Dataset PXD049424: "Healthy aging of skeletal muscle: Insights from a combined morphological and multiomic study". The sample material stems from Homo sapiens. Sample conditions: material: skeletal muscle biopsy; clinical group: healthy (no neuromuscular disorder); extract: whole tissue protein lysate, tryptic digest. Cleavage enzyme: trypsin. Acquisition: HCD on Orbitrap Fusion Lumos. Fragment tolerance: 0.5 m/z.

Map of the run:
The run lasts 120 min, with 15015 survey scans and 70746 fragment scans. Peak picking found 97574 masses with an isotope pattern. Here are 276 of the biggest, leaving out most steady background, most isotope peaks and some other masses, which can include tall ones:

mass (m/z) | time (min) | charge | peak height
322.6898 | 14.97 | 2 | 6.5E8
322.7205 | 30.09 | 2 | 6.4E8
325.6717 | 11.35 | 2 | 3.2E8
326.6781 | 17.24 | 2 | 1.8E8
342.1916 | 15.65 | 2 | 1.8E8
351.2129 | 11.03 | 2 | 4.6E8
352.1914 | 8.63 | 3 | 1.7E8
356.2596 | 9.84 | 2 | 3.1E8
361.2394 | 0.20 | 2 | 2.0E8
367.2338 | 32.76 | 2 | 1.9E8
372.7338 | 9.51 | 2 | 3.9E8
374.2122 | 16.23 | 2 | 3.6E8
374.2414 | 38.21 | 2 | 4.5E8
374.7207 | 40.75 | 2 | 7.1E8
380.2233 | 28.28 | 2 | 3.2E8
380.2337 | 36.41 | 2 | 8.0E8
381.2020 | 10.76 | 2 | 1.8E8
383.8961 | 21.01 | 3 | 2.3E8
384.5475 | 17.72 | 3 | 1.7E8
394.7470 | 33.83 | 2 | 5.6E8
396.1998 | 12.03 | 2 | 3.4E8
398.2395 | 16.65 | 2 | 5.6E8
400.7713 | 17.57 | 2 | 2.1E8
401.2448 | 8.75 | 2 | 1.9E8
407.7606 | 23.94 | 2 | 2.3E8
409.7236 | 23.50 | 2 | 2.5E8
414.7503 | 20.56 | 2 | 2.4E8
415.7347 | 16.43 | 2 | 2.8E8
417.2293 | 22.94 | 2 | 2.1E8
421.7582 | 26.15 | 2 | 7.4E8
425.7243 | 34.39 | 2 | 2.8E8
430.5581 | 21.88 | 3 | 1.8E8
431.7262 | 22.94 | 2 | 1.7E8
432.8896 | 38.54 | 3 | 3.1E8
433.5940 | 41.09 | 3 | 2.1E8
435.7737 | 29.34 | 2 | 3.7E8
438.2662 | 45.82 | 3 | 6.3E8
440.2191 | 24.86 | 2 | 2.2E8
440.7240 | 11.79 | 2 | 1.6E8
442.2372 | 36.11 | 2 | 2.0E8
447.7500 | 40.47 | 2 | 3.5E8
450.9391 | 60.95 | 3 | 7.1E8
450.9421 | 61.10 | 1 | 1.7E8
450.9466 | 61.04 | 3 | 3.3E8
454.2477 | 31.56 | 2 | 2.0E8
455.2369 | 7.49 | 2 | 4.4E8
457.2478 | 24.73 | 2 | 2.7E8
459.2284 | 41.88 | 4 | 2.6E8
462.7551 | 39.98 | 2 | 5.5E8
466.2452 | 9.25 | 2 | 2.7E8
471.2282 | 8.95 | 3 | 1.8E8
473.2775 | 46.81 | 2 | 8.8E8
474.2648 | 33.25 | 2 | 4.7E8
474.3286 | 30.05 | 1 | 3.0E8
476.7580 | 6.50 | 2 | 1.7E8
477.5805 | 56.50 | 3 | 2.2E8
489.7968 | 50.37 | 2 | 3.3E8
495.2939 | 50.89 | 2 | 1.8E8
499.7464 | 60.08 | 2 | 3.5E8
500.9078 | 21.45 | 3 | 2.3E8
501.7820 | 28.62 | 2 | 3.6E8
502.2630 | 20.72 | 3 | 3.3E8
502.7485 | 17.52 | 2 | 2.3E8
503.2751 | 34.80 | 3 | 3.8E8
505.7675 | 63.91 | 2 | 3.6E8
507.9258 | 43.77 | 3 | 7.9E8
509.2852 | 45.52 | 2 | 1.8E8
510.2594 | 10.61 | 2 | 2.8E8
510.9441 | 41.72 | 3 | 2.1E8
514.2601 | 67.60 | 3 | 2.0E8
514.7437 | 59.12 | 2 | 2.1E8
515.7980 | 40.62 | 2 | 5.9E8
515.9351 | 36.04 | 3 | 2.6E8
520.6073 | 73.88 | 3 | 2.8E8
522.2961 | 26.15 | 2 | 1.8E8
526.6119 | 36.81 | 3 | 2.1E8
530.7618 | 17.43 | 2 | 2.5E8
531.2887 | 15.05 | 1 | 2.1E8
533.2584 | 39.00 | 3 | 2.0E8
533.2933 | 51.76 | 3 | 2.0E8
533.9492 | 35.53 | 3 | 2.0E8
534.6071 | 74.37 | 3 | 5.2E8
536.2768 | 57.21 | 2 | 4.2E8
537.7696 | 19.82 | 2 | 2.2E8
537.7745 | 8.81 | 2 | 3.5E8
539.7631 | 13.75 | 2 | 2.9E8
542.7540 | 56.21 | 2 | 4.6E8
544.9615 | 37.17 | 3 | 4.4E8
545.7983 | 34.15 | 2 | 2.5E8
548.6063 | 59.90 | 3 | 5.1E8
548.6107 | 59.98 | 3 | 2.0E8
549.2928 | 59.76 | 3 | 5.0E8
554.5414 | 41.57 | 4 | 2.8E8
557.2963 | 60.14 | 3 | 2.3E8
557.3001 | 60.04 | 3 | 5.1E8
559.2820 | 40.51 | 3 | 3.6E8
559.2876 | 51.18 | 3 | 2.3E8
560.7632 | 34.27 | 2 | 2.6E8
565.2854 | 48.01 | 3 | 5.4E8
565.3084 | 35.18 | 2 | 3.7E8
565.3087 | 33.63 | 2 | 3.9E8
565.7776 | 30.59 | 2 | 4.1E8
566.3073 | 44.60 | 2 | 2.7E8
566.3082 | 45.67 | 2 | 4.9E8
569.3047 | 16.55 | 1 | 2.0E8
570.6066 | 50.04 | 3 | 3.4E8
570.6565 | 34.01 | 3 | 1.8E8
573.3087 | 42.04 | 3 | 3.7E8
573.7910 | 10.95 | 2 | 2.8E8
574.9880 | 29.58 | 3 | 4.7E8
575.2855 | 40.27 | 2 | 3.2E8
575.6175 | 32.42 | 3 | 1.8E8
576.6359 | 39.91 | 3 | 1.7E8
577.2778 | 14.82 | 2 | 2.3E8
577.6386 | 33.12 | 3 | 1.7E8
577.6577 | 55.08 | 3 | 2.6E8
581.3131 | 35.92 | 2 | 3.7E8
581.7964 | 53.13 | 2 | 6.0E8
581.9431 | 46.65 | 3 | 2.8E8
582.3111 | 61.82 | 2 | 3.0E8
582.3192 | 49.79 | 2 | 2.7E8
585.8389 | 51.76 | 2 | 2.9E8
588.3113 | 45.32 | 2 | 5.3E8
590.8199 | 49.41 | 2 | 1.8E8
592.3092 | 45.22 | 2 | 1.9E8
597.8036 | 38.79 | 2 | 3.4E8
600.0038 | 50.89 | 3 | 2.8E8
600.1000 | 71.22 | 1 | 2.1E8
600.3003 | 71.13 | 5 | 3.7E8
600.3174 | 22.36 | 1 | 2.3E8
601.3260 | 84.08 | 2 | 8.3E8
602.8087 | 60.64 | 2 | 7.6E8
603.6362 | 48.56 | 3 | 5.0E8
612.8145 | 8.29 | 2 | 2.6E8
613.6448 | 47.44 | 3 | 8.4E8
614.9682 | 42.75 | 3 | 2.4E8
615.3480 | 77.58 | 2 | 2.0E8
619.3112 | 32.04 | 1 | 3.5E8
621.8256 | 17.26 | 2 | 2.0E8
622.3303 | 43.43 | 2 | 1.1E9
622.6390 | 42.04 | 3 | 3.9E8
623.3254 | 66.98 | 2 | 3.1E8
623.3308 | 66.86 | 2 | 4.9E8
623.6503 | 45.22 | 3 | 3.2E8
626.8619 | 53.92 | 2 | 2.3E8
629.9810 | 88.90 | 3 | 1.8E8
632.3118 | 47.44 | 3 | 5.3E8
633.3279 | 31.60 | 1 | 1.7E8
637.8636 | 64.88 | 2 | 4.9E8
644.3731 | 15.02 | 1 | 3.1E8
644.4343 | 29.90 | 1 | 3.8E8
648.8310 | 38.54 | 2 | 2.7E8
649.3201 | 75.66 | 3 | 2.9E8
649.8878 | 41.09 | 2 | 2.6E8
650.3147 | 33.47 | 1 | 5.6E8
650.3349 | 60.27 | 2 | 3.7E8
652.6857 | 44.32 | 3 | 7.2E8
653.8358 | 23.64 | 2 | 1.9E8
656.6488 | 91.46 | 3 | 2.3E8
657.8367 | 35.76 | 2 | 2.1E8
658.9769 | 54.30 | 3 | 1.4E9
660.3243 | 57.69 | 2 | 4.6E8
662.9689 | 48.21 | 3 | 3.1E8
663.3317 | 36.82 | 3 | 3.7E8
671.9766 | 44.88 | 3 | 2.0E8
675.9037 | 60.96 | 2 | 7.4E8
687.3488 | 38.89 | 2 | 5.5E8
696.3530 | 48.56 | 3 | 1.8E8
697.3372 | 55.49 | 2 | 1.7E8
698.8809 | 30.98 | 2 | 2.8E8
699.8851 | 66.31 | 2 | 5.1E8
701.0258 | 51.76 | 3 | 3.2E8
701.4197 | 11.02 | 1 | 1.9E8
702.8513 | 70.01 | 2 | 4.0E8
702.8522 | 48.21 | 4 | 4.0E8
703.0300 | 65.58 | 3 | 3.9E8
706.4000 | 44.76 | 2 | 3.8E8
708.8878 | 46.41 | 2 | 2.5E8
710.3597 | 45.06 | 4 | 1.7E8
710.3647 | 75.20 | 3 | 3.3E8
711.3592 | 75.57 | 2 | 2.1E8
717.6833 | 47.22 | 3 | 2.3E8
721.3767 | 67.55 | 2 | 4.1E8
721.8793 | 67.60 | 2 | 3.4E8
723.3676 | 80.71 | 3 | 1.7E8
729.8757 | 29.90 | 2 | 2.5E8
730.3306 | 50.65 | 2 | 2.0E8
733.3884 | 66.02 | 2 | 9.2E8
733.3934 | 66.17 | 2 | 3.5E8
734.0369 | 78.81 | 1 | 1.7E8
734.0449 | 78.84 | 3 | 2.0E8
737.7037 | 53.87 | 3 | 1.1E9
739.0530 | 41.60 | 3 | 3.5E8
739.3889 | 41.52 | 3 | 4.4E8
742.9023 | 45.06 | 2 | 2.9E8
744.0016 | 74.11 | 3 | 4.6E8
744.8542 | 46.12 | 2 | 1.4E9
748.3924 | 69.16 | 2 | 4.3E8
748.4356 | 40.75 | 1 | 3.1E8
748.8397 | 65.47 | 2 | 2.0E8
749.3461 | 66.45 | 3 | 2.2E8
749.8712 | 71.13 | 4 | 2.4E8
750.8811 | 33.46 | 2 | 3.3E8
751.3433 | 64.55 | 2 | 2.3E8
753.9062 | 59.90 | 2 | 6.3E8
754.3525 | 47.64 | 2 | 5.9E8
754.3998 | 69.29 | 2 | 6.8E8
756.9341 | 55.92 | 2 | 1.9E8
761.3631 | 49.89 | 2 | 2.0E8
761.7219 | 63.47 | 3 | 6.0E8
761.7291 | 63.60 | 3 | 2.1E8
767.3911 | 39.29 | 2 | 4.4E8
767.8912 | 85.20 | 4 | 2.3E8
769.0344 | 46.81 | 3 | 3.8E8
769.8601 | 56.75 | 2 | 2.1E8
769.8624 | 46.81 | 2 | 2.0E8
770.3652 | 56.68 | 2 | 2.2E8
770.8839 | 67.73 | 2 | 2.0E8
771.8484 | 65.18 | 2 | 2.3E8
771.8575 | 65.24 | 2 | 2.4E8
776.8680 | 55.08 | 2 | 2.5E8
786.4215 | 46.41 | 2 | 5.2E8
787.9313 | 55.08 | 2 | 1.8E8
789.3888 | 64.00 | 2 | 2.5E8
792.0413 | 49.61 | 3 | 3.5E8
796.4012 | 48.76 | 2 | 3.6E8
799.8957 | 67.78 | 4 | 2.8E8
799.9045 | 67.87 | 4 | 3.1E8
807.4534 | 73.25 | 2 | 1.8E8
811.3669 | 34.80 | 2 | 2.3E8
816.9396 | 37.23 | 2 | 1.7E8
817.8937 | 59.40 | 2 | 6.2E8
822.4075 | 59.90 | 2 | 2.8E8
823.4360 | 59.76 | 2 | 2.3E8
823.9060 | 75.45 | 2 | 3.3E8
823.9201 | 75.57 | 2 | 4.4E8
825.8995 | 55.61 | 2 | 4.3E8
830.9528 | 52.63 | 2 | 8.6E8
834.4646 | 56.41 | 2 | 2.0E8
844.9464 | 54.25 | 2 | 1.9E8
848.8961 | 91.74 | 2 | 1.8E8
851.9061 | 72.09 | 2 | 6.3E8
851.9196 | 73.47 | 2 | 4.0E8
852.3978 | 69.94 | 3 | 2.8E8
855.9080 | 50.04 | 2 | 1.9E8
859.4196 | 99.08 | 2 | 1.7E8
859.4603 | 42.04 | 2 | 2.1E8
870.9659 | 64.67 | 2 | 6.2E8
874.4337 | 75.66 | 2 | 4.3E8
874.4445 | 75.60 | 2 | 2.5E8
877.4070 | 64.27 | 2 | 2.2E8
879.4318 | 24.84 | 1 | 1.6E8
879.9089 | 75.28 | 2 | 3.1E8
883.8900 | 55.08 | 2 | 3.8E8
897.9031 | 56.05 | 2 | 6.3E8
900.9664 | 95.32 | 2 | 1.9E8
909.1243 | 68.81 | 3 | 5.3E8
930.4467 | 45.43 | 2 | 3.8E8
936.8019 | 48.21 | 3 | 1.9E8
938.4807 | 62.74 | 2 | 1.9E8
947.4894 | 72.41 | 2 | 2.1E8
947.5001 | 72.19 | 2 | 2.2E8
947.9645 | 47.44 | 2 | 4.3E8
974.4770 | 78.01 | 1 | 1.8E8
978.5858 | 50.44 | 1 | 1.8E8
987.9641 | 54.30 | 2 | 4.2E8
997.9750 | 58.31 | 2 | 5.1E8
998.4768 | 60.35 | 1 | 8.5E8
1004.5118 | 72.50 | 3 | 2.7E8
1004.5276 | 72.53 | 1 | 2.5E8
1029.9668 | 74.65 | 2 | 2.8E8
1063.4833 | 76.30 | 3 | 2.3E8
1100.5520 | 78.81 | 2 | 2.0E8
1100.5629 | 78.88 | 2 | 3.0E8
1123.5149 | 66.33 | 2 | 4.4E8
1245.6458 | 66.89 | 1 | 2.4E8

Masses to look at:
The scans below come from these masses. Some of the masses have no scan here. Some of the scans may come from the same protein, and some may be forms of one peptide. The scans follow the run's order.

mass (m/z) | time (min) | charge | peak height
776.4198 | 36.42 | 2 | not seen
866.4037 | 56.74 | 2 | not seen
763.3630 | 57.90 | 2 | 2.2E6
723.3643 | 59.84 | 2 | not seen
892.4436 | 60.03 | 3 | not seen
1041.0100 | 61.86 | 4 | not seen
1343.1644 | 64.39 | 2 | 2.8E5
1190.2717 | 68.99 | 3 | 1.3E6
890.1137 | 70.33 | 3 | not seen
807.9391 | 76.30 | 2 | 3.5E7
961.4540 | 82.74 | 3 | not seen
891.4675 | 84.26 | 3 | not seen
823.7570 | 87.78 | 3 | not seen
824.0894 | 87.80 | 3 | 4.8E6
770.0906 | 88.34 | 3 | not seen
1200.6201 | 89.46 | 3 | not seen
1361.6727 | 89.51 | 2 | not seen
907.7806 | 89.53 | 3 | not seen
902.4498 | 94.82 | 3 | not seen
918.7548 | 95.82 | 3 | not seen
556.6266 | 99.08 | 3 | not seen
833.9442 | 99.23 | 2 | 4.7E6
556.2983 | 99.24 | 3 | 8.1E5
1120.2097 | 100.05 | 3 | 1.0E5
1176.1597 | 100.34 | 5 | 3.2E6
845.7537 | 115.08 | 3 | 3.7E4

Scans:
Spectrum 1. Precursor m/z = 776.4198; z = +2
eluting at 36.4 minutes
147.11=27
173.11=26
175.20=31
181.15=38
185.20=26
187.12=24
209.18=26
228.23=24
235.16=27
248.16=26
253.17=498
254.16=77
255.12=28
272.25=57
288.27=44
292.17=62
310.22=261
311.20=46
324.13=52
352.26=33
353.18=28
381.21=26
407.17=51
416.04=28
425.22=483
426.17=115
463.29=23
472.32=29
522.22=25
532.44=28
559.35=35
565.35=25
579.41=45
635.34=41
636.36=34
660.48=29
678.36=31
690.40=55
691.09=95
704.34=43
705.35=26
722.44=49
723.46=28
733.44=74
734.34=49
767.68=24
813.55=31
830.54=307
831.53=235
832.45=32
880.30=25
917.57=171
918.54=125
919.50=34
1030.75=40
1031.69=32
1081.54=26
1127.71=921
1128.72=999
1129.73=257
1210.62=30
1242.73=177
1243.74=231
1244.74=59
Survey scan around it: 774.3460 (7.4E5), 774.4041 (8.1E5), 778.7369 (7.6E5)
Explained peaks:
- 175.20: y1
- 272.25: y2
- 579.41: y5
- 733.44: y7
- 830.54: y8
- 917.57: y9
- 1030.75: y10
- 1127.71: y11
- 1242.73: y12
- 690.40: y13²⁺
- 173.11: b2
- 310.22: b3
- 425.22: b4
- 522.22: b5
- 635.34: b6
- 722.44: b7
- 813.55: y8-NH3
- 292.17: b3-H2O
- 407.17: b4-H2O
- 704.34: b7-H2O
- 426.17: b4 M+1
- 705.35: b7-H2O M+1
- 723.46: b7 M+1
- 918.54: y9 M+1
- 1031.69: y10 M+1
Sequences that fit:
1. TAHDPISPPGPPIPR | 0.99

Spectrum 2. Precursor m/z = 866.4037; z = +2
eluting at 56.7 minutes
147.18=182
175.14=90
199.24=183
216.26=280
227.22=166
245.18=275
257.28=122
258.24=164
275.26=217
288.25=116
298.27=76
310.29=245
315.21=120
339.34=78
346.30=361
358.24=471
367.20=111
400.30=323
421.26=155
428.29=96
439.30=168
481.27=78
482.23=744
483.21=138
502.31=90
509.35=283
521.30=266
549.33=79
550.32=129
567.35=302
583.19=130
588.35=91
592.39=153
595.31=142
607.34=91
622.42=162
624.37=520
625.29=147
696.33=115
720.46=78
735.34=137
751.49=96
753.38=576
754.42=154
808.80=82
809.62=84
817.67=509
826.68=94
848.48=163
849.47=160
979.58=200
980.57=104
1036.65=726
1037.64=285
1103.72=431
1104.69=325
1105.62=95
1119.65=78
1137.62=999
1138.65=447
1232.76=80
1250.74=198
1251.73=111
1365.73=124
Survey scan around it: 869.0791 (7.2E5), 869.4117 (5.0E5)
Explained peaks:
- 147.18: y1
- 310.29: y2
- 439.30: y3
- 567.35: y4
- 624.37: y5
- 1036.65: y9
- 1137.62: y10
- 1250.74: y11
- 1365.73: y12
- 216.26: b2
- 367.20: b3
- 482.23: b4
- 595.31: b5
- 696.33: b6
- 421.26: y3-H2O
- 549.33: y4-H2O
- 550.32: y4-NH3
- 607.34: y5-NH3
- 1119.65: y10-H2O
- 1232.76: y11-H2O
- 199.24: b2-NH3
- 735.34: b7-H2O
- 339.34: a3
- 753.38: y6 or b7
- 848.48: b8-H2O or y7-H2O
- 979.58: y8 or b9
- 483.21: b4 M+1
- 625.29: y5 M+1
- 1037.64: y9 M+1
- 1138.65: y10 M+1
- 1251.73: y11 M+1
Sequences that fit:
1. SKC[Trioxidation]DITGLLEGQEYK | 0.90

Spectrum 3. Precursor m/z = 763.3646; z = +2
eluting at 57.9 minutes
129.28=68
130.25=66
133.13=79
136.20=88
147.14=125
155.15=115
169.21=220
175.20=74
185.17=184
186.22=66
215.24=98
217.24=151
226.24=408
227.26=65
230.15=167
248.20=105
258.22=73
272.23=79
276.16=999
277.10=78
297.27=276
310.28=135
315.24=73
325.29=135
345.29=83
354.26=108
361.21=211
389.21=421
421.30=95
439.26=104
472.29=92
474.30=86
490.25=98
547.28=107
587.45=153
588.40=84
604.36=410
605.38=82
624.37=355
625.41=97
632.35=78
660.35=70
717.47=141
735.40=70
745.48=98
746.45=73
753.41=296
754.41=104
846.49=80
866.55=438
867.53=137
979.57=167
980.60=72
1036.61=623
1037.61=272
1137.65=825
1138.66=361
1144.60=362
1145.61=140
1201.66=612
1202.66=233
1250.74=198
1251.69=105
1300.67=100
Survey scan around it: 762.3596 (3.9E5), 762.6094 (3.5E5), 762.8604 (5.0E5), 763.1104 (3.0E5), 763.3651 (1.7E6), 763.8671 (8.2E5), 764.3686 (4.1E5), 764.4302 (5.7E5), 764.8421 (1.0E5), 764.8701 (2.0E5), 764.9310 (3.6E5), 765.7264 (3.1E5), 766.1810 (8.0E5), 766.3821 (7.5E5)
Compared with scan 2, the neutral mass is about 206.08 Da lighter. Shared peaks include that scan's y1, y2, y3, y5, y9, y10 and y11. Shifted by that mass: scan 2's b4 to 276.16 (b2 here), b5 to 389.21 (b3 here), b6 to 490.25 (b4 here).
Explained peaks:
- 147.14: y1
- 310.28: y2
- 439.26: y3
- 624.37: y5
- 753.41: y6
- 866.55: y7
- 979.57: y8
- 1036.61: y9
- 1137.65: y10
- 1250.74: y11
- 276.16: b2
- 389.21: b3
- 490.25: b4
- 547.28: b5
- 660.35: b6
- 129.28: y1-H2O
- 421.30: y3-H2O
- 735.40: y6-H2O
- 258.22: b2-H2O
- 472.29: b4-H2O
- 133.13: a1
- 248.20: a2
- 361.21: a3
- 632.35: a6
- 745.48: a7
- 136.20: imm Y
- 625.41: y5 M+1
- 867.53: y7 M+1
- 980.60: y8 M+1
- 1037.61: y9 M+1
- 1138.66: y10 M+1
- 1251.69: y11 M+1
Sequences that fit:
1. C[Carbamidomethyl]DITGLLEGQEYK | 0.99

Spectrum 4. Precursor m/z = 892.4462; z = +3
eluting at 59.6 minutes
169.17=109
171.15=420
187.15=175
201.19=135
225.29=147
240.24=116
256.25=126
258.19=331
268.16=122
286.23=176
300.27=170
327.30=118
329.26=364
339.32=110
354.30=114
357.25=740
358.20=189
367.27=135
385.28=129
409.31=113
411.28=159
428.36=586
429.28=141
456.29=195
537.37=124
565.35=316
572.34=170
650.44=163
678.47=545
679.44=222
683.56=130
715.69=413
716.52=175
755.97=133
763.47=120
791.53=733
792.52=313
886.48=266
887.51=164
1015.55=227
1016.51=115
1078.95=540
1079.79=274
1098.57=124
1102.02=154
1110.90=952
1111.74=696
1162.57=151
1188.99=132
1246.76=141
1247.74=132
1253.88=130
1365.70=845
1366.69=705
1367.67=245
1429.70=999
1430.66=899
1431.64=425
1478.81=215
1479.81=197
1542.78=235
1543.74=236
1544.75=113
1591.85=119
Explained peaks:
- 409.31: y3
- 572.34: y4
- 886.48: y7
- 1015.55: y8
- 1162.57: y9
- 1429.70: y12
- 715.69: y12²⁺
- 1542.78: y13
- 1110.90: y19²⁺
- 1188.99: y21²⁺
- 171.15: b2
- 300.27: b3
- 357.25: b4
- 456.29: b5
- 1246.76: b12
- 339.32: b4-H2O
- 329.26: a4
- 358.20: b4 M+1
- 887.51: y7 M+1
- 1016.51: y8 M+1
- 1247.74: b12 M+1
- 1430.66: y12 M+1
- 1543.74: y13 M+1
Sequences that fit:
1. VAEGVPTTQHLLPGLM[Oxidation]EGQEYSFR | 0.90

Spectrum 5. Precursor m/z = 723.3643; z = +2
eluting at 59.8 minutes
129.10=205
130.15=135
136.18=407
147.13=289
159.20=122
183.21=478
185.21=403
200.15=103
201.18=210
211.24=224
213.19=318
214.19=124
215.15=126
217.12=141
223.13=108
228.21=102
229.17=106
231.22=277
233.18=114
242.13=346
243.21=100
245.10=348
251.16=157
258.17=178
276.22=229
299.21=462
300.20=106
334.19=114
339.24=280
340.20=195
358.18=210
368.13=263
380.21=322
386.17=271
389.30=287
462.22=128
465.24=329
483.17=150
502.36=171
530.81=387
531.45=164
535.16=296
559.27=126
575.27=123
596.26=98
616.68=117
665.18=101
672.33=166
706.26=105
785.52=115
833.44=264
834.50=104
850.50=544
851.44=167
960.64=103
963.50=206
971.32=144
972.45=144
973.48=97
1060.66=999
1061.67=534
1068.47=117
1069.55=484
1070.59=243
Explained peaks:
- 147.13: y1
- 276.22: y2
- 389.30: y3
- 502.36: y4
- 850.50: y7
- 963.50: y8
- 1060.66: y9
- 530.81: y9²⁺
- 185.21: b2
- 242.13: b3
- 299.21: b4
- 386.17: b5
- 483.17: b6
- 596.26: b7
- 129.10: y1-H2O
- 258.17: y2-H2O
- 833.44: y7-NH3
- 368.13: b5-H2O
- 465.24: b6-H2O
- 358.18: a5
- 136.18: imm Y
- 834.50: y7-NH3 M+1
- 851.44: y7 M+1
- 1061.67: y9 M+1
Sequences that fit:
1. SN[Ammonia-loss]GGSPIQGYIIEK | 0.70

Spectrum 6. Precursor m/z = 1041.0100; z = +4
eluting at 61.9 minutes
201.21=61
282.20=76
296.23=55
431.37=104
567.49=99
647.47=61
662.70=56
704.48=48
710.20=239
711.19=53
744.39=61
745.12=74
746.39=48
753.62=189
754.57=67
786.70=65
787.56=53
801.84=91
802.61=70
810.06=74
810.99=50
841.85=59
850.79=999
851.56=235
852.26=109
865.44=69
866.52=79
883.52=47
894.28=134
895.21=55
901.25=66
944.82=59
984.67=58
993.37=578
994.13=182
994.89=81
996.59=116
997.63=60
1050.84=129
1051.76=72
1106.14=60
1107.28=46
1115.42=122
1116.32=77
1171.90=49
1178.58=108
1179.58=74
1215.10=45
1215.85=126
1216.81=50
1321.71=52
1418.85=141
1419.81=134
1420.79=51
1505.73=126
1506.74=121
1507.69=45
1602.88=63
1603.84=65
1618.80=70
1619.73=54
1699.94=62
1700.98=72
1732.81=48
Explained peaks: nothing assigned
Sequences that fit: unassigned

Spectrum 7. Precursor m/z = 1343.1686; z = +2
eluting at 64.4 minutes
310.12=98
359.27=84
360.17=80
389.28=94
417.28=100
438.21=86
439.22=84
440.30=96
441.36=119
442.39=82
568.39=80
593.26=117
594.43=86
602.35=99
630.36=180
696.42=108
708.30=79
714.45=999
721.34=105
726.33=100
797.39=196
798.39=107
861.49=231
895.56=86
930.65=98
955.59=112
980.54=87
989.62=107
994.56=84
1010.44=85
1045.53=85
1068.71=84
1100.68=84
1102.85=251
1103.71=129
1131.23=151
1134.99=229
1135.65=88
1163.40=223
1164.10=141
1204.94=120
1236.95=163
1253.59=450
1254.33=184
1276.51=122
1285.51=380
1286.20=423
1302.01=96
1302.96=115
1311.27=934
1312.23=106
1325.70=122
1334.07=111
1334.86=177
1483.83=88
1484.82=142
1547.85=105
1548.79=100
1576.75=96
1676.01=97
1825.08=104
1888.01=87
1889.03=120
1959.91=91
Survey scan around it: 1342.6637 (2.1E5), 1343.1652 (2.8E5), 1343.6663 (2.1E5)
Explained peaks:
- 359.27: y3
- 895.56: y8
- 994.56: y9
- 1547.85: y14
- 1676.01: y15
- 1888.01: y17
- 1236.95: y23²⁺
- 1285.51: y24²⁺
- 417.28: b4
- 726.33: b7
- 797.39: b8
- 989.62: b19²⁺
- 708.30: b7-H2O
- 1959.91: b19-H2O
- 389.28: a4
- 593.26: y5 or b6-H2O
- 1163.40: y22²⁺ or b22²⁺
- 798.39: b8 M+1
- 1548.79: y14 M+1
- 1889.03: y17 M+1
Sequences that fit:
1. DPFGPPDAPDKPIVEDVTSNSM[Oxidation]LVK selected as M+1 | 0.90
2. DPFGPPDAPDKPIVEDVTSN[Deamidated]SM[Oxidation]LVK | 0.05
The 1 Da shift has two readings: isotope or deamidation.

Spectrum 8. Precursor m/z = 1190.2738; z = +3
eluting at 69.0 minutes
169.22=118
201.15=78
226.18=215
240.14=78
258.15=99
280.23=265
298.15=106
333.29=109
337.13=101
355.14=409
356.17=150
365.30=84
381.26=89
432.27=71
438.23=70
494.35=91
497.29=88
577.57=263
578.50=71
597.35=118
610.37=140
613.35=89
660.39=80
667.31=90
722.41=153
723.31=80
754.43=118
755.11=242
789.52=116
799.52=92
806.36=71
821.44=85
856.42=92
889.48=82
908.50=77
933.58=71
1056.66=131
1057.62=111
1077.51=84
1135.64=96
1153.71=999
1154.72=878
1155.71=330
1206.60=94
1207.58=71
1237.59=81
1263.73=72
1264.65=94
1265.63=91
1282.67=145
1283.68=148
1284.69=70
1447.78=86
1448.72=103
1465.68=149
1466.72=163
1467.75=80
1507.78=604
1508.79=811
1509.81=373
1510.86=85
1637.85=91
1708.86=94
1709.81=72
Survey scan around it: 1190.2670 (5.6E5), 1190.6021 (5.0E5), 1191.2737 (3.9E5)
Explained peaks:
- 333.29: y3
- 432.27: y4
- 660.39: y6
- 789.52: y7
- 1056.66: y10
- 1153.71: y11
- 577.57: y11²⁺
- 1282.67: y12
- 1507.78: y14
- 754.43: y14²⁺
- 258.15: b3
- 613.35: b7
- 799.52: b9
- 856.42: b10
- 1465.68: b16
- 1264.65: y12-H2O
- 169.22: b2-H2O
- 240.14: b3-H2O
- 1447.78: b16-H2O
- 1448.72: b16-NH3
- 1057.62: y10 M+1
- 1154.72: y11 M+1
- 1265.63: y12-H2O M+1
- 1283.68: y12 M+1
- 1466.72: b16 M+1
Sequences that fit:
1. VSAVNAAGEGPPGETQPVTVAEPQEPPAVELDVSVK | 0.90

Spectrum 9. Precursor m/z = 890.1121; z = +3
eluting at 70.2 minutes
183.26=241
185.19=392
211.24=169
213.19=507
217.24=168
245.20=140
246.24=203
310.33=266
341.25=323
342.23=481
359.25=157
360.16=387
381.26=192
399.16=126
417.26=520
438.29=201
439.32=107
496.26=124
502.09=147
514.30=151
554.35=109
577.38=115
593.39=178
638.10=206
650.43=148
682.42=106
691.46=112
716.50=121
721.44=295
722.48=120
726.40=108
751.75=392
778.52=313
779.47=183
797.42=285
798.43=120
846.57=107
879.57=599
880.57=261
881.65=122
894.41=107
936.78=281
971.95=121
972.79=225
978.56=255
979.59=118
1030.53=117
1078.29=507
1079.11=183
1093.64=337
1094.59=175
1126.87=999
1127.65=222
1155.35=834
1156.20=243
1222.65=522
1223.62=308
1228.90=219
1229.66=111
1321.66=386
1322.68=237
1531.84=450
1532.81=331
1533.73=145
Explained peaks:
- 246.24: y2
- 359.25: y3
- 577.38: y5
- 691.46: y6
- 778.52: y7
- 879.57: y8
- 978.56: y9
- 1093.64: y10
- 1222.65: y11
- 1321.66: y12
- 1531.84: y14
- 554.35: y15³⁺
- 936.78: y17²⁺
- 971.95: y18²⁺
- 1078.29: y20²⁺
- 1126.87: y21²⁺
- 751.75: y21³⁺
- 1155.35: y22²⁺
- 1228.90: y23²⁺
- 213.19: b2
- 360.16: b3
- 417.26: b4
- 514.30: b5
- 726.40: b7
- 797.42: b8
- 894.41: b9
- 341.25: y3-H2O
- 342.23: b3-H2O
- 496.26: b5-H2O
- 593.39: b6-H2O
- 185.19: a2
- 399.16: b4-H2O or b8²⁺
- 779.47: y7 M+1
- 798.43: b8 M+1
- 880.57: y8 M+1
- 979.59: y9 M+1
- 1094.59: y10 M+1
- 1223.62: y11 M+1
- 1322.68: y12 M+1
- 1532.81: y14 M+1
Sequences that fit:
1. DPFGPPDAPDKPIVEDVTSNSMLVK | 0.99

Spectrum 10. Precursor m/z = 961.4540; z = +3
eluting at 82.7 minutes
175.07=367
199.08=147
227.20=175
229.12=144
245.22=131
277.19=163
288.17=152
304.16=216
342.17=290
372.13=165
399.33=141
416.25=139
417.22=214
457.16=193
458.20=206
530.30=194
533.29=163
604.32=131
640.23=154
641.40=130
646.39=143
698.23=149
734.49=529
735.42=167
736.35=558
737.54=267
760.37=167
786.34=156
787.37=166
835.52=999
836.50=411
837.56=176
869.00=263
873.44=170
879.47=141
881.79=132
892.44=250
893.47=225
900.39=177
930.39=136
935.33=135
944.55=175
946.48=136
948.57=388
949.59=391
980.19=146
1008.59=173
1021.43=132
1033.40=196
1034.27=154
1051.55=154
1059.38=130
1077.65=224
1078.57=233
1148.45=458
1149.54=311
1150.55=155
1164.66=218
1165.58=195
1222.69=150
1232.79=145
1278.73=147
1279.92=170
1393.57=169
Explained peaks:
- 175.07: y1
- 304.16: y2
- 417.22: y3
- 530.30: y4
- 734.49: y6
- 835.52: y7
- 948.57: y8
- 1077.65: y9
- 1164.66: y10
- 1278.73: y12
- 1393.57: y13
- 533.29: b4
- 646.39: b5
- 760.37: b6
- 946.48: b7
- 1033.40: b8
- 1148.45: b9
- 736.35: b12-H2O²⁺
- 735.42: y6 M+1
- 836.50: y7 M+1
- 1034.27: b8 M+1
- 1149.54: b9 M+1
- 1165.58: y10 M+1
Sequences that fit:
1. KMC[Carbamidomethyl]LLNWSDPEDDGGSEITGFIIER | 0.99

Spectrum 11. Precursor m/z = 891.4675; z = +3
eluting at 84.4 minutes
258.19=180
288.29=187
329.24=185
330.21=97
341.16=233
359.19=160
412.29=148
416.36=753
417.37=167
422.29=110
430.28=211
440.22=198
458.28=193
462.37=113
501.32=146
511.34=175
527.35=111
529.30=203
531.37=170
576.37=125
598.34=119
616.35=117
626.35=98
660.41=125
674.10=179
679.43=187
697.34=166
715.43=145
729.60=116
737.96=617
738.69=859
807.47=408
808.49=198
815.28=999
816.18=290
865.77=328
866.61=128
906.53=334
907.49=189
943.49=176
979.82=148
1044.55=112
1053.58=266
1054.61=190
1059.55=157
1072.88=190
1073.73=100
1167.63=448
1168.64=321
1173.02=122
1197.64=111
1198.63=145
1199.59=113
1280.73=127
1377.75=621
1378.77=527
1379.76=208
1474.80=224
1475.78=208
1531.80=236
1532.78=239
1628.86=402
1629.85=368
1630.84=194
Explained peaks:
- 416.36: y3
- 531.37: y4
- 660.41: y5
- 807.47: y6
- 906.53: y7
- 1053.58: y8
- 527.35: y8²⁺
- 1167.63: y9
- 1280.73: y10
- 1377.75: y11
- 1474.80: y12
- 737.96: y12²⁺
- 1531.80: y13
- 1628.86: y14
- 815.28: y14²⁺
- 865.77: y15²⁺
- 979.82: y17²⁺
- 1072.88: y19²⁺
- 1173.02: y21²⁺
- 329.24: b3
- 430.28: b4
- 529.30: b5
- 616.35: b6
- 943.49: b9
- 1044.55: b10
- 1198.63: b12
- 598.34: b6-H2O
- 511.34: b5-H2O or y13³⁺
- 697.34: b7-H2O or b14²⁺
- 715.43: b7 or y19³⁺
- 417.37: y3 M+1
- 808.49: y6 M+1
- 907.49: y7 M+1
- 1054.61: y8 M+1
- 1168.64: y9 M+1
- 1199.59: b12 M+1
- 1378.77: y11 M+1
- 1475.78: y12 M+1
- 1532.78: y13 M+1
- 1629.85: y14 M+1
Sequences that fit:
1. APC[Carbamidomethyl]TVSVLDTPGPPINFVFEDIRK | 0.99

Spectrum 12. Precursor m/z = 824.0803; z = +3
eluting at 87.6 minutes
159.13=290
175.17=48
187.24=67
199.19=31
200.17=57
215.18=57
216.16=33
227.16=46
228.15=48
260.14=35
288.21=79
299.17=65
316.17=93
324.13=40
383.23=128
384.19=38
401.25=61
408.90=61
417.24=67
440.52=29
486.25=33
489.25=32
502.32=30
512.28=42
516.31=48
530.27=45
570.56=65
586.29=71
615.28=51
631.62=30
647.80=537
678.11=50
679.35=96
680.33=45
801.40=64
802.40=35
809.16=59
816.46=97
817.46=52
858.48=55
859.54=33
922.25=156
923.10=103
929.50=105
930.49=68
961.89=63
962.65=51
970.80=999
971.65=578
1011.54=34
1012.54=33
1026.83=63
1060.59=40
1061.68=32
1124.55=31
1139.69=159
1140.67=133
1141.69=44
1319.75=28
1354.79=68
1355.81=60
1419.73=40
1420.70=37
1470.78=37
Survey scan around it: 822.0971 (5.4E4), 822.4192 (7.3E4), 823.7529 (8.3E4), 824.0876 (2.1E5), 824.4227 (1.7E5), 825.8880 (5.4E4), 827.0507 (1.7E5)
Explained peaks:
- 175.17: y1
- 417.24: y3
- 516.31: y4
- 679.35: y5
- 816.46: y6
- 929.50: y7
- 1139.69: y9
- 1354.79: y12
- 678.11: y12²⁺
- 809.16: y14²⁺
- 922.25: y16²⁺
- 970.80: y17²⁺
- 647.80: y17³⁺
- 215.18: b2
- 401.25: b3
- 530.27: b4
- 383.23: b3-H2O
- 512.28: b4-H2O
- 187.24: a2
- 502.32: a4
- 159.13: imm W
- 384.19: b3-H2O M+1
- 680.33: y5 M+1
- 817.46: y6 M+1
- 930.49: y7 M+1
- 1140.67: y9 M+1
- 1355.81: y12 M+1
Sequences that fit:
1. LTWEPPEFDGGTPILHYVLER selected as M+1 | 0.30

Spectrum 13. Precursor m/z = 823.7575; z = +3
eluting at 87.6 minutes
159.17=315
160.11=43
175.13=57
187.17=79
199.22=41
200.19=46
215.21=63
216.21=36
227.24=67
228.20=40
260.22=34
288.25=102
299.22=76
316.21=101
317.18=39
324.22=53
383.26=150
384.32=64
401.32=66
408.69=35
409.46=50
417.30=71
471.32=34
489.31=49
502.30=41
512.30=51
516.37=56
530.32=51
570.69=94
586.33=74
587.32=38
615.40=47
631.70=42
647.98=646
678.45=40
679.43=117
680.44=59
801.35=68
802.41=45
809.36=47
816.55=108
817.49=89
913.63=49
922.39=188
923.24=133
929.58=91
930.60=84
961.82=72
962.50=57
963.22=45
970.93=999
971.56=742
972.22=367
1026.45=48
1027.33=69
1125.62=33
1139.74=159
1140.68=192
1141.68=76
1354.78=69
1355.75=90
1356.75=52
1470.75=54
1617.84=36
Explained peaks:
- 175.13: y1
- 417.30: y3
- 516.37: y4
- 679.43: y5
- 816.55: y6
- 929.58: y7
- 1139.74: y9
- 570.69: y9²⁺
- 1354.78: y12
- 922.39: y16²⁺
- 970.93: y17²⁺
- 215.21: b2
- 401.32: b3
- 530.32: b4
- 1027.33: b18²⁺
- 383.26: b3-H2O
- 512.30: b4-H2O
- 187.17: a2
- 502.30: a4
- 159.17: imm W
- 680.44: y5 M+1
Sequences that fit:
1. LTWEPPEFDGGTPILHYVLER | 0.99

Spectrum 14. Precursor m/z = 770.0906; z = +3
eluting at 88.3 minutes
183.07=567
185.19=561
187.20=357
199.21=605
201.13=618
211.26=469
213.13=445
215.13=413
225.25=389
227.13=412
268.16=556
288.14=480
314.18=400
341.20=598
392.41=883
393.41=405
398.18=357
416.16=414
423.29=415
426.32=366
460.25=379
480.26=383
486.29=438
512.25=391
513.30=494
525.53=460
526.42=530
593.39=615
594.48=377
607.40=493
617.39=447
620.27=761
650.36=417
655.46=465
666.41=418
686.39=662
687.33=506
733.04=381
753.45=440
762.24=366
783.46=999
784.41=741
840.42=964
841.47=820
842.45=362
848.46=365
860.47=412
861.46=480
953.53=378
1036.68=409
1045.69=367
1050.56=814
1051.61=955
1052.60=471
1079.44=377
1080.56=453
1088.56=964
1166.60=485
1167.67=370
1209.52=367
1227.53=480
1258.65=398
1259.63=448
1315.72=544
Explained peaks:
- 686.39: y6
- 783.46: y7
- 840.42: y8
- 953.53: y9
- 1050.56: y10
- 480.26: b5
- 593.39: b6
- 650.36: b7
- 1258.65: b13
- 860.47: b9 or b18²⁺
Sequences that fit:
1. GPPVEIGPILAVDPLGPPTSPER | 0.90

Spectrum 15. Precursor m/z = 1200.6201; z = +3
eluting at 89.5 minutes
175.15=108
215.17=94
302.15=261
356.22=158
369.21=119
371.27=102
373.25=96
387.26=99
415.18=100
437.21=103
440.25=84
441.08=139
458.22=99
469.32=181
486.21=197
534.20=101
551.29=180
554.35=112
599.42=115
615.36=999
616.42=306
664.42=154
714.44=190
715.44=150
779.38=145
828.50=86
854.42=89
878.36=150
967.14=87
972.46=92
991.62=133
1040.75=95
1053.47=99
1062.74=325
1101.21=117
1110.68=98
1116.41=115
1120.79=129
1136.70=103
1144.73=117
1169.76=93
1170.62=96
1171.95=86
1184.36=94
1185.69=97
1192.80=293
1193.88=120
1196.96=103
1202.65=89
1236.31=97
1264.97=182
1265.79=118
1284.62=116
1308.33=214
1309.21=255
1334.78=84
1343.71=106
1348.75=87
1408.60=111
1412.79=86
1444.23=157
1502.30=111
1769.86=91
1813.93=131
Explained peaks:
- 615.36: y5
- 714.44: y6
- 1040.75: y9
- 1169.76: y10
- 1284.62: y11
- 1412.79: y12
- 1062.74: y18²⁺
- 1192.80: y20²⁺
- 1236.31: y21²⁺
- 1264.97: y22²⁺
- 1308.33: y23²⁺
- 1408.60: y25²⁺
- 302.15: b3
- 415.18: b4
- 486.21: b5
- 599.42: b6
- 371.27: y3-H2O
- 854.42: b9-H2O
- 1769.86: b18-H2O
- 387.26: a4
- 458.22: a5
- 616.42: y5 M+1
Sequences that fit:
1. GDEIALDASISGSPYPTITWIKDENVIVPEEIK | 0.99

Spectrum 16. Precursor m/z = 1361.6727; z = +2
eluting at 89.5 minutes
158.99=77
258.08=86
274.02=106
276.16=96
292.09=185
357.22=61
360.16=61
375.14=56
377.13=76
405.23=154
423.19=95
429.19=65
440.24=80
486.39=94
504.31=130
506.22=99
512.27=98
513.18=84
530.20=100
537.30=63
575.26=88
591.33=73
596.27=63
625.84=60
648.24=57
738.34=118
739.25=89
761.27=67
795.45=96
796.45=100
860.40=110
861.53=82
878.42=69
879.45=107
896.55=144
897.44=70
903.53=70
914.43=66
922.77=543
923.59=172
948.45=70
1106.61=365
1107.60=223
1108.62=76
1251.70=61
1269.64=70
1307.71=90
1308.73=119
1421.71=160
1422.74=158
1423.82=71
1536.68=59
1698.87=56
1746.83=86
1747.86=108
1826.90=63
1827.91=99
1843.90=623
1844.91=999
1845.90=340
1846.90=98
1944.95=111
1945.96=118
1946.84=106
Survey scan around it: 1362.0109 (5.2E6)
Explained peaks:
- 276.16: y2
- 575.26: y4
- 738.34: y5
- 795.45: y6
- 896.55: y7
- 1106.61: y9
- 1307.71: y12
- 1421.71: y13
- 1536.68: y14
- 1746.83: y16
- 1843.90: y17
- 922.77: y17²⁺
- 1944.95: y18
- 292.09: b3
- 405.23: b4
- 504.31: b5
- 591.33: b6
- 258.08: y2-H2O
- 879.45: y7-NH3
- 1826.90: y17-NH3
- 274.02: b3-H2O
- 486.39: b5-H2O
- 860.40: b8-H2O
- 377.13: a4
- 158.99: imm W
- 897.44: y7 M+1
- 1107.60: y9 M+1
- 1422.74: y13 M+1
- 1747.86: y16 M+1
- 1945.96: y18 M+1
Sequences that fit:
1. GSM[Oxidation]LVSWTPPLDNGGSPITGYWLEK selected as M+1 | 0.95

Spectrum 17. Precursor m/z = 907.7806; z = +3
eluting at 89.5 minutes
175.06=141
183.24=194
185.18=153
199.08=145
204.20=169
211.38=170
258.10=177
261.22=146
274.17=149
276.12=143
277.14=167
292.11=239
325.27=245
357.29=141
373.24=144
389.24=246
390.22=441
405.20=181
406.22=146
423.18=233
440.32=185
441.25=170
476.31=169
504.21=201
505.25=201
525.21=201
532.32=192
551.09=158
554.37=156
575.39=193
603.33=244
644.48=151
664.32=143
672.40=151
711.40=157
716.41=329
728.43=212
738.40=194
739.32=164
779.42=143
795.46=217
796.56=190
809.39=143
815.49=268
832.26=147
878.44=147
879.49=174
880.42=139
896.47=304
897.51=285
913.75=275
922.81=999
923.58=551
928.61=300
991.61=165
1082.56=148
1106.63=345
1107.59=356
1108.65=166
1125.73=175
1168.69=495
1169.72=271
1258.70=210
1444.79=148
Explained peaks:
- 276.12: y2
- 389.24: y3
- 575.39: y4
- 738.40: y5
- 795.46: y6
- 896.47: y7
- 1106.63: y9
- 711.40: y13²⁺
- 922.81: y17²⁺
- 292.11: b3
- 405.20: b4
- 504.21: b5
- 878.44: b8
- 879.49: y7-NH3
- 274.17: b3-H2O
- 476.31: a5
- 913.75: b18²⁺ or y17-H2O²⁺
Sequences that fit:
1. GSM[Oxidation]LVSWTPPLDNGGSPITGYWLEK | 0.99

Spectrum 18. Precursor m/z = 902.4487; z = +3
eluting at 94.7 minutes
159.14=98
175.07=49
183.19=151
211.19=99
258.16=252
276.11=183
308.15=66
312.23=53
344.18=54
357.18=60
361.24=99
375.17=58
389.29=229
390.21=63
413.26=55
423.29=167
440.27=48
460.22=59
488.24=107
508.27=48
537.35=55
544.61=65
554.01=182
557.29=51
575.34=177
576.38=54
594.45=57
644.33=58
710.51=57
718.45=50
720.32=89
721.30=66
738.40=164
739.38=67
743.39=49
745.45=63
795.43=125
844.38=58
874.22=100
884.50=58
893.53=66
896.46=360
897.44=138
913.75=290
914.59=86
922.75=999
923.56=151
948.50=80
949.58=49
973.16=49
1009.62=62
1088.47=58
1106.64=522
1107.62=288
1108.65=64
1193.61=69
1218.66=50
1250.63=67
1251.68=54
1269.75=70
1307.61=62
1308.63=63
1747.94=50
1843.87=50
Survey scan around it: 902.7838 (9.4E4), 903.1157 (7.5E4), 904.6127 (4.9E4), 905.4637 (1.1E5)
Compared with scan 17, the neutral mass is about 16.00 Da lighter. Recurring here: that scan's y3, y5, y6, y7, y9 and y17²⁺. Shifted by that mass: that scan's b5 to 488.24.
Explained peaks:
- 389.29: y3
- 738.40: y5
- 795.43: y6
- 896.46: y7
- 1009.62: y8
- 1106.64: y9
- 554.01: y9²⁺
- 1193.61: y10
- 1250.63: y11
- 1307.61: y12
- 874.22: y16²⁺
- 1843.87: y17
- 922.75: y17²⁺
- 973.16: y18²⁺
- 488.24: b5
- 720.32: y5-H2O
- 913.75: y17-H2O²⁺
- 743.39: b7-H2O
- 844.38: b8-H2O
- 361.24: a4
- 258.16: y2-H2O or b3-H2O
- 276.11: b3 or y2
- 575.34: y4 or b6
- 159.14: imm W
- 390.21: y3 M+1
- 739.38: y5 M+1
- 897.44: y7 M+1
- 1107.62: y9 M+1
- 1251.68: y11 M+1
- 1308.63: y12 M+1
Sequences that fit:
1. GSMLVSWTPPLDNGGSPITGYWLEK | 0.99

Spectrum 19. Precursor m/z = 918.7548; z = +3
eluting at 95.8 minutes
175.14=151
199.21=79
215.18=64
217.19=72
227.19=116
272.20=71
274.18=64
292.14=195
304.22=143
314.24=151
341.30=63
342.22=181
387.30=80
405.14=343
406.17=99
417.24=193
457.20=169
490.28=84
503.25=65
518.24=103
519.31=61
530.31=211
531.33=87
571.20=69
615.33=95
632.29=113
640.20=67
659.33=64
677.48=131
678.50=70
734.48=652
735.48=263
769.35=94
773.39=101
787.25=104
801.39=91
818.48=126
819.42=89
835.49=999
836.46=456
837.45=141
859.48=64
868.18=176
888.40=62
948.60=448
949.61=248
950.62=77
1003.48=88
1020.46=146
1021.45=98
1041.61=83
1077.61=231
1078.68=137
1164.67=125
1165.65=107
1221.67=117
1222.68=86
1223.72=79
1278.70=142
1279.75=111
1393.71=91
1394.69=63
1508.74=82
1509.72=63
Against scan 10, this peptide measures about 128.10 Da lighter. The peaks in common include that scan's y4, y6, y7, y8, y9, y10, y12 and y13. Moved by the same mass: scan 10's b4 to 405.14 (b3 here), b5 to 518.24 (b4 here), b6 to 632.29 (b5 here), b9 to 1020.46 (b8 here).
Explained peaks:
- 175.14: y1
- 304.22: y2
- 417.24: y3
- 530.31: y4
- 677.48: y5
- 734.48: y6
- 835.49: y7
- 948.60: y8
- 1077.61: y9
- 1164.67: y10
- 1221.67: y11
- 1278.70: y12
- 640.20: y12²⁺
- 1393.71: y13
- 1508.74: y14
- 868.18: y16²⁺
- 292.14: b2
- 405.14: b3
- 518.24: b4
- 632.29: b5
- 1020.46: b8
- 659.33: y5-H2O
- 274.18: b2-H2O
- 387.30: b3-H2O
- 615.33: b5-NH3
- 801.39: b6-NH3
- 888.40: b7-NH3
- 1003.48: b8-NH3
- 490.28: a4
- 818.48: b6 or y7-NH3
- 406.17: b3 M+1
- 531.33: y4 M+1
- 678.50: y5 M+1
- 735.48: y6 M+1
- 836.46: y7 M+1
- 949.61: y8 M+1
- 1021.45: b8 M+1
- 1078.68: y9 M+1
- 1165.65: y10 M+1
- 1222.68: y11 M+1
- 1279.75: y12 M+1
- 1394.69: y13 M+1
- 1509.72: y14 M+1
Sequences that fit:
1. MC[Carbamidomethyl]LLNWSDPEDDGGSEITGFIIER | 0.99

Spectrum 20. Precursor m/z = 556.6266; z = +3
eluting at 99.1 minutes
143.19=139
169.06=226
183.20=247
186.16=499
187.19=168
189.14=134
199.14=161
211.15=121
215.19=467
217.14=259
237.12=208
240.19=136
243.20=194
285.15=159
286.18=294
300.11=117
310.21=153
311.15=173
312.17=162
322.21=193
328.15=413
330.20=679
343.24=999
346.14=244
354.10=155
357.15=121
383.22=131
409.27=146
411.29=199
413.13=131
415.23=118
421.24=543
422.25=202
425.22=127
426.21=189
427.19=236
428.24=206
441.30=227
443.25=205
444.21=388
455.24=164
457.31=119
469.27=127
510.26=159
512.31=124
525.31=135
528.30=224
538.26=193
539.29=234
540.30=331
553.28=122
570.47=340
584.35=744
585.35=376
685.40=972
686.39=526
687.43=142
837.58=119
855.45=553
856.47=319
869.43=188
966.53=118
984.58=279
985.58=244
Explained peaks:
- 322.21: y2
- 421.24: y3
- 211.15: y3²⁺
- 584.35: y4
- 685.40: y5
- 343.24: y5²⁺
- 855.45: y7
- 984.58: y8
- 186.16: b2
- 285.15: b3
- 457.31: b5
- 869.43: b9
- 169.06: b2-NH3
- 383.22: b4-NH3
- 553.28: b6-NH3
- 426.21: b9-H2O²⁺
- 422.25: y3 M+1
- 585.35: y4 M+1
- 686.39: y5 M+1
- 856.47: y7 M+1
Sequences that fit:
1. ANVDGLLEGLTYVFR selected as M+1 | 0.45
2. AN[Deamidated]VDGLLEGLTYVFR | 0.35

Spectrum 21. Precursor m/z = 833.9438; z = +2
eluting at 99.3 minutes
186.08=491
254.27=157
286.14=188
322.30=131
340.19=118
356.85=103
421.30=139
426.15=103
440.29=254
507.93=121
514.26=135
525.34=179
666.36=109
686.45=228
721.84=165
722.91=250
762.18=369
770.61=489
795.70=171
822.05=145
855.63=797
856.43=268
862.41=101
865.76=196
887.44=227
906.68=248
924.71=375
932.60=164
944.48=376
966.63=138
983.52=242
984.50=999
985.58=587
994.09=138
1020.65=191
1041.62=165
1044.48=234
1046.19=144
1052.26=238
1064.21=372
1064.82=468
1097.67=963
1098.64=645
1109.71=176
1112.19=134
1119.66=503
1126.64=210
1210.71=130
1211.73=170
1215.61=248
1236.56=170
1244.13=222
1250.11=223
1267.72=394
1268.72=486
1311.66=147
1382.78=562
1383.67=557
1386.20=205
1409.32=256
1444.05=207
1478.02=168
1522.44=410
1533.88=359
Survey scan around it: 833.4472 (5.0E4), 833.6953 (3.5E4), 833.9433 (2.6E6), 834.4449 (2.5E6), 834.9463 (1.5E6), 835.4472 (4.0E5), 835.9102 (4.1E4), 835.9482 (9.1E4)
Explained peaks:
- 322.30: y2
- 421.30: y3
- 855.63: y7
- 984.50: y8
- 1097.67: y9
- 1210.71: y10
- 1267.72: y11
- 1382.78: y12
- 186.08: b2
- 966.63: y8-H2O
- 440.29: b5-NH3
- 666.36: b7-NH3
- 856.43: y7 M+1
- 985.58: y8 M+1
- 1098.64: y9 M+1
- 1383.67: y12 M+1
Sequences that fit:
1. ANVDGLLEGLTYVFR | 0.99

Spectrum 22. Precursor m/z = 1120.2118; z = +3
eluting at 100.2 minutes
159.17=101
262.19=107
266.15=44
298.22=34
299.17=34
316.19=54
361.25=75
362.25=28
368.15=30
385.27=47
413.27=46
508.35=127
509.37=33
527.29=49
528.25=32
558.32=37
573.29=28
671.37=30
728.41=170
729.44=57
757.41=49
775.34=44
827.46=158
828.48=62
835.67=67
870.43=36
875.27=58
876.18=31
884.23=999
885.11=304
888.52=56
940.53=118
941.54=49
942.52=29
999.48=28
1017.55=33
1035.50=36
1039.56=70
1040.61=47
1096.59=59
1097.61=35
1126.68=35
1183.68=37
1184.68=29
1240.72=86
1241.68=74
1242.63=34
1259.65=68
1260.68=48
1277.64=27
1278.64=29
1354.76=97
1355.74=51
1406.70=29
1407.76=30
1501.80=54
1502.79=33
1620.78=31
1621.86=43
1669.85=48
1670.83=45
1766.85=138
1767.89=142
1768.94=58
Explained peaks:
- 262.19: y2
- 361.25: y3
- 508.35: y4
- 671.37: y5
- 728.41: y6
- 827.46: y7
- 940.53: y8
- 1126.68: y10
- 1183.68: y11
- 1240.72: y12
- 1354.76: y13
- 1501.80: y14
- 1669.85: y16
- 835.67: y16²⁺
- 1766.85: y17
- 884.23: y17²⁺
- 316.19: b3
- 1035.50: b10
- 1277.64: b12
- 298.22: b3-H2O
- 573.29: b6-H2O
- 775.34: b8-H2O
- 888.52: b9-H2O
- 1017.55: b10-H2O
- 1259.65: b12-H2O
- 159.17: imm W
- 509.37: y4 M+1
- 729.44: y6 M+1
- 828.48: y7 M+1
- 941.54: y8 M+1
- 1184.68: y11 M+1
- 1241.68: y12 M+1
- 1260.68: b12-H2O M+1
- 1355.74: y13 M+1
- 1502.79: y14 M+1
- 1670.83: y16 M+1
- 1767.89: y17 M+1
Sequences that fit:
1. VTDTSSTTIELEWEPPAFNGGGEIVGYFVDK | 0.90

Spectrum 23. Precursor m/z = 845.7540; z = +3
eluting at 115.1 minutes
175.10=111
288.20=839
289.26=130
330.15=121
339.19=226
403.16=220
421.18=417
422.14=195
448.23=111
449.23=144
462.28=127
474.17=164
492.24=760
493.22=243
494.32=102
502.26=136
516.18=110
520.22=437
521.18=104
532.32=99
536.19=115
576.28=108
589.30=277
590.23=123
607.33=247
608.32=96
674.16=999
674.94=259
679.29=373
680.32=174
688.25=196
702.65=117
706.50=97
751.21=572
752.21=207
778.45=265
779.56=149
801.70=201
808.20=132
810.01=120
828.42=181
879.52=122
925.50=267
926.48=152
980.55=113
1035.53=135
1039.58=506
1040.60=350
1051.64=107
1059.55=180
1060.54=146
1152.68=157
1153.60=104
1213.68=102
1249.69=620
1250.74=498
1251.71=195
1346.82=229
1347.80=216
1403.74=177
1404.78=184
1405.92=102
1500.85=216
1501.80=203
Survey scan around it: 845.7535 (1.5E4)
Explained peaks:
- 175.10: y1
- 288.20: y2
- 532.32: y4
- 679.29: y5
- 778.45: y6
- 925.50: y7
- 1039.58: y8
- 1152.68: y9
- 1249.69: y10
- 1346.82: y11
- 674.16: y11²⁺
- 1403.74: y12
- 702.65: y12²⁺
- 1500.85: y13
- 751.21: y13²⁺
- 801.70: y14²⁺
- 421.18: b4
- 520.22: b5
- 607.33: b6
- 1035.53: b10
- 879.52: b17²⁺
- 502.26: b5-H2O
- 589.30: b6-H2O
- 688.25: b7-H2O
- 492.24: a5
- 403.16: y3 or b4-H2O
- 521.18: b5 M+1
- 590.23: b6-H2O M+1
- 608.32: b6 M+1
- 680.32: y5 M+1
- 779.56: y6 M+1
- 926.48: y7 M+1
- 1040.60: y8 M+1
- 1153.60: y9 M+1
- 1250.74: y10 M+1
- 1347.80: y11 M+1
- 1404.78: y12 M+1
- 1501.80: y13 M+1
Sequences that fit:
1. APC[Trioxidation]TVSVLDTPGPPINFVFEDIR | 0.85

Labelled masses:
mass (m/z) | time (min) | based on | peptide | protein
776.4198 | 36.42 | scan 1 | TAHDPISPPGPPIPR | TTN
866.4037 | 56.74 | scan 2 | SKC[Trioxidation]DITGLLEGQEYK | TTN
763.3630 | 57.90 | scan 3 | C[Carbamidomethyl]DITGLLEGQEYK | TTN
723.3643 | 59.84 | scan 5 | SN[Ammonia-loss]GGSPIQGYIIEK (uncertain) | TTN, if the peptide is right
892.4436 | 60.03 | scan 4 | VAEGVPTTQHLLPGLM[Oxidation]EGQEYSFR | TTN
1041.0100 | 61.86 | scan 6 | unknown | -
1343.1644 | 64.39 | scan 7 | DPFGPPDAPDKPIVEDVTSNSM[Oxidation]LVK selected as M+1 | TTN
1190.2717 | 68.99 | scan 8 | VSAVNAAGEGPPGETQPVTVAEPQEPPAVELDVSVK | TTN
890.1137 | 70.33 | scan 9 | DPFGPPDAPDKPIVEDVTSNSMLVK | TTN
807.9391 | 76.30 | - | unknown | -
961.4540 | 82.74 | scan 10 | KMC[Carbamidomethyl]LLNWSDPEDDGGSEITGFIIER | TTN
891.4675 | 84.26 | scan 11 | APC[Carbamidomethyl]TVSVLDTPGPPINFVFEDIRK | TTN
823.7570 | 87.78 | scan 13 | LTWEPPEFDGGTPILHYVLER | TTN
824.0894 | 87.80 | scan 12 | LTWEPPEFDGGTPILHYVLER selected as M+1 (only a guess) | TTN, if the peptide is right
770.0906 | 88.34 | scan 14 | GPPVEIGPILAVDPLGPPTSPER | TTN
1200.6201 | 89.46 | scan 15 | GDEIALDASISGSPYPTITWIKDENVIVPEEIK | TTN
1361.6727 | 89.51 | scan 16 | GSM[Oxidation]LVSWTPPLDNGGSPITGYWLEK selected as M+1 | TTN
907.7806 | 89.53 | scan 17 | GSM[Oxidation]LVSWTPPLDNGGSPITGYWLEK | TTN
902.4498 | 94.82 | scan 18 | GSMLVSWTPPLDNGGSPITGYWLEK | TTN
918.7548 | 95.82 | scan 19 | MC[Carbamidomethyl]LLNWSDPEDDGGSEITGFIIER | TTN
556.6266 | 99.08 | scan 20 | ANVDGLLEGLTYVFR selected as M+1 (only a guess) | TTN, if the peptide is right
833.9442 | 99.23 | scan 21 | ANVDGLLEGLTYVFR | TTN
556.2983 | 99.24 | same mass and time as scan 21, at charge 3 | ANVDGLLEGLTYVFR | TTN
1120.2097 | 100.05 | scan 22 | VTDTSSTTIELEWEPPAFNGGGEIVGYFVDK | TTN
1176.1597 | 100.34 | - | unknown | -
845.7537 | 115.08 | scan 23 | APC[Trioxidation]TVSVLDTPGPPINFVFEDIR | TTN

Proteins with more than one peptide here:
- Scans 1, 2, 3, 4, 7, 8, 9, 10, 11, 13, 14, 15, 16, 17, 18, 19, 21, 22 and 23: 16 peptides of Titin (TTN, Q8WZ42). These scans cover residues 14960-14983, 15425-15445, 15621-15653, 15719-15742, 15825-15849, 15888-15902, 15922-15967, 16003-16038, 16138-16162, 16179-16193, 16205-16227 and 16540-16564 of its 34350 residues. Scans 5, 12 and 20 may belong here too.